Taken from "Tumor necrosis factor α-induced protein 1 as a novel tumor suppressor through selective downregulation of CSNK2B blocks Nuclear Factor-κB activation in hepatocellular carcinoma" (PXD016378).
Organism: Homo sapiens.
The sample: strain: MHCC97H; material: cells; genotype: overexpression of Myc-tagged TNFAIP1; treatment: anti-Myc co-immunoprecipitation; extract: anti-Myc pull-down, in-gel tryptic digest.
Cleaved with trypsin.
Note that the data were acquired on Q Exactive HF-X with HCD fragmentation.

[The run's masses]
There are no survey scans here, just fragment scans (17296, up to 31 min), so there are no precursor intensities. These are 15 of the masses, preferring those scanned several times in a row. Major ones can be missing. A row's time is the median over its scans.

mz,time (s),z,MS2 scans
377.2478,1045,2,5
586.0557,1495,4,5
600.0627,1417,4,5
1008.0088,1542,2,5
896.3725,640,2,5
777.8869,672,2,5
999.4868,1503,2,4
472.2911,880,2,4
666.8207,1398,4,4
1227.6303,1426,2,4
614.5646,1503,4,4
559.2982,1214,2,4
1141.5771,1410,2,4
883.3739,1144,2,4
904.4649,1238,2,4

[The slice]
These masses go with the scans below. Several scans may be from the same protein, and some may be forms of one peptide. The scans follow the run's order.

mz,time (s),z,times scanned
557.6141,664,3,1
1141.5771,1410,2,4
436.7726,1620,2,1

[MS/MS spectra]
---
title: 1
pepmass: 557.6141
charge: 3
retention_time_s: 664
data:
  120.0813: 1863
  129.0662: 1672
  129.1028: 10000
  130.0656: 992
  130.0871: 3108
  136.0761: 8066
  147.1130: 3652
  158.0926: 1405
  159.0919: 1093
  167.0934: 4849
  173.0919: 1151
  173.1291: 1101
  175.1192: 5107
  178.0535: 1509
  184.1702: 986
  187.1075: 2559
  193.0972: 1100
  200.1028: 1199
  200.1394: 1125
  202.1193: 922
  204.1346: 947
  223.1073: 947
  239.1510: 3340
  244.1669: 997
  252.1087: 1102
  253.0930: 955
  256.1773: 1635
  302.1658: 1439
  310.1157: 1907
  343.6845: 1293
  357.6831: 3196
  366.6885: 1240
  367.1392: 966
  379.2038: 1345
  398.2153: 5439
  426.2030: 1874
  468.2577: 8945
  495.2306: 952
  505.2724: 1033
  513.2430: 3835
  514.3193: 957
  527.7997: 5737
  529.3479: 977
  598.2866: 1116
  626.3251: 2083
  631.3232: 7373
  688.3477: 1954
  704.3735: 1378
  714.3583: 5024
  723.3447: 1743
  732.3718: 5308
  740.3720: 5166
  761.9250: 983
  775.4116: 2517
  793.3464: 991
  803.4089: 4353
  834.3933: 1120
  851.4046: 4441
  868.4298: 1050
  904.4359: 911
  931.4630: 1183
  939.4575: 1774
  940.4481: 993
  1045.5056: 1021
Peptide candidates:
1. VRPDYTAQNLDH(cam)GK: strong
From: Small ribosomal subunit protein mS34 (MRPS34, P82930)
Explained peaks: {"129.1028": "y1-H2O", "468.2577": "b4", "136.0761": "imm(Y)", "631.3232": "b5", "398.2153": "y3", "732.3718": "b6", "740.3720": "y6", "714.3583": "b6-H2O", "851.4046": "y7-NH3", "803.4089": "b7", "513.2430": "y4", "147.1130": "y1", "239.1510": "b2-NH3", "357.6831": "b6-H2O++", "130.0871": "y1-NH3", "187.1075": "y2-NH3", "775.4116": "a7", "626.3251": "y5", "310.1157": "internal-DH(cam)", "426.2030": "y7-NH3++", "939.4575": "y8", "723.3447": "y6-NH3", "256.1773": "b2", "704.3735": "a6", "366.6885": "b6++", "200.1028": "internal-AQ", "931.4630": "b8", "173.0919": "internal-TA", "252.1087": "internal-H(cam)G", "868.4298": "y7", "1045.5056": "b9", "367.1392": "internal-DH(cam)G", "495.2306": "y4-H2O", "204.1346": "y2"}

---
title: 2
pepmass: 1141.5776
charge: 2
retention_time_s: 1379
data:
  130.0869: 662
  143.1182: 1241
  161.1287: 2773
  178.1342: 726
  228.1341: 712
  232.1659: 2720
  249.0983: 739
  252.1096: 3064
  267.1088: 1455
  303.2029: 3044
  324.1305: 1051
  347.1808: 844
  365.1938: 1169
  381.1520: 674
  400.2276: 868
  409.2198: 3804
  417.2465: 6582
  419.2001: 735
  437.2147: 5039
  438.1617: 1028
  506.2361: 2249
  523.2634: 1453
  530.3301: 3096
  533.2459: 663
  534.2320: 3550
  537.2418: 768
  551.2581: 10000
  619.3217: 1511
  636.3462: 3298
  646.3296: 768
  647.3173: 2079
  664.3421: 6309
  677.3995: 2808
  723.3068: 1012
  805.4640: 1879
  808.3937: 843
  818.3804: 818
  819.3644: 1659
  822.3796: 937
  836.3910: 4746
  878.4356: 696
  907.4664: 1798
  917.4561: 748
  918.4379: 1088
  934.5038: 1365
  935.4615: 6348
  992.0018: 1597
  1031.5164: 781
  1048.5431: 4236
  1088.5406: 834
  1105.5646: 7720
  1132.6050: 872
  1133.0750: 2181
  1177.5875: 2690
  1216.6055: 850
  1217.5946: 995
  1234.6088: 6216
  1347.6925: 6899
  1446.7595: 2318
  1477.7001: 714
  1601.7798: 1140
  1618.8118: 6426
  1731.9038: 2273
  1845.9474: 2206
Peptide candidates:
1. LGEHNIE(cam)VLEGNEQFINAAK: very weak
2. LGEHNIEVLEGNE(cam)QFINAAK: very weak
3. LGEHNIEVLE(cam)GNEQFINAAK: very weak
The site of the modification is ambiguous.
From: Serine protease 1 (PRSS1, P07477) (or a close relative), if the peptide is right
Explained peaks, assuming the first: {"551.2581": "b5", "1618.8118": "y14", "664.3421": "b6", "437.2147": "b4", "409.2198": "a4", "534.2320": "b5-NH3", "636.3462": "a6", "1731.9038": "y15", "1845.9474": "y16", "647.3173": "b6-NH3", "992.0018": "y17++", "523.2634": "a5", "143.1182": "a2", "365.1938": "internal-HNI", "324.1305": "internal-GEH", "646.3296": "b6-H2O", "419.2001": "b4-H2O", "381.1520": "internal-EHN", "533.2459": "b5-H2O", "130.0869": "y1-NH3"}

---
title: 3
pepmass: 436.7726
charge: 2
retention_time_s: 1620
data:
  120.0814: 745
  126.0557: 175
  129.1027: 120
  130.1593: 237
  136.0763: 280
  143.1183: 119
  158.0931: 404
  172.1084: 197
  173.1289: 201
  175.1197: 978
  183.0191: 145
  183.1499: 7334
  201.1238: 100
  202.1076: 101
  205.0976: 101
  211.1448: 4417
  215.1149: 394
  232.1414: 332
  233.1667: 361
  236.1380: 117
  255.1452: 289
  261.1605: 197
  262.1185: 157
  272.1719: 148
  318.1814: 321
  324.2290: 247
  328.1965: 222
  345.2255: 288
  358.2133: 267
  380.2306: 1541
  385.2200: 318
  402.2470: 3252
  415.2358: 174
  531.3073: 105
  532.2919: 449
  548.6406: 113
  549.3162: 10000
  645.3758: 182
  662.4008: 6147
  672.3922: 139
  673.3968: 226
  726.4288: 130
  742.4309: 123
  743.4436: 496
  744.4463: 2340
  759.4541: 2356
Peptide candidates:
1. LPLFGLGR: very strong
From: Small ribosomal subunit protein mS34 (MRPS34, P82930)
Explained peaks: {"549.3162": "y5", "183.1499": "a2", "662.4008": "y6", "211.1448": "b2", "402.2470": "y4", "759.4541": "y7", "380.2306": "y7++", "175.1197": "y1", "120.0814": "imm(F)", "532.2919": "y5-NH3", "158.0931": "y1-NH3", "215.1149": "y2-NH3", "233.1667": "internal-LF-CO", "232.1414": "y2", "318.1814": "internal-LFG", "385.2200": "y4-NH3", "345.2255": "y3", "358.2133": "internal-PLF", "324.2290": "b3", "328.1965": "y3-NH3", "261.1605": "internal-LF", "645.3758": "y6-NH3", "415.2358": "internal-PLFG", "742.4309": "y7-NH3", "205.0976": "internal-FG"}

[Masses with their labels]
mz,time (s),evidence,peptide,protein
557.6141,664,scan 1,VRPDYTAQNLDH(cam)GK,MRPS34
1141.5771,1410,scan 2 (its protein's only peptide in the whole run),LGEHNIE(cam)VLEGNEQFINAAK (only a guess),"PRSS1 (or a close relative), if the peptide is right (rests on one peptide)"
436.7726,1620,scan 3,LPLFGLGR,MRPS34

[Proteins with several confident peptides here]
- Scans 1 and 3: 2 peptides of Small ribosomal subunit protein mS34 (MRPS34, P82930). These scans cover residues 71-78 and 100-113 of its 218 residues.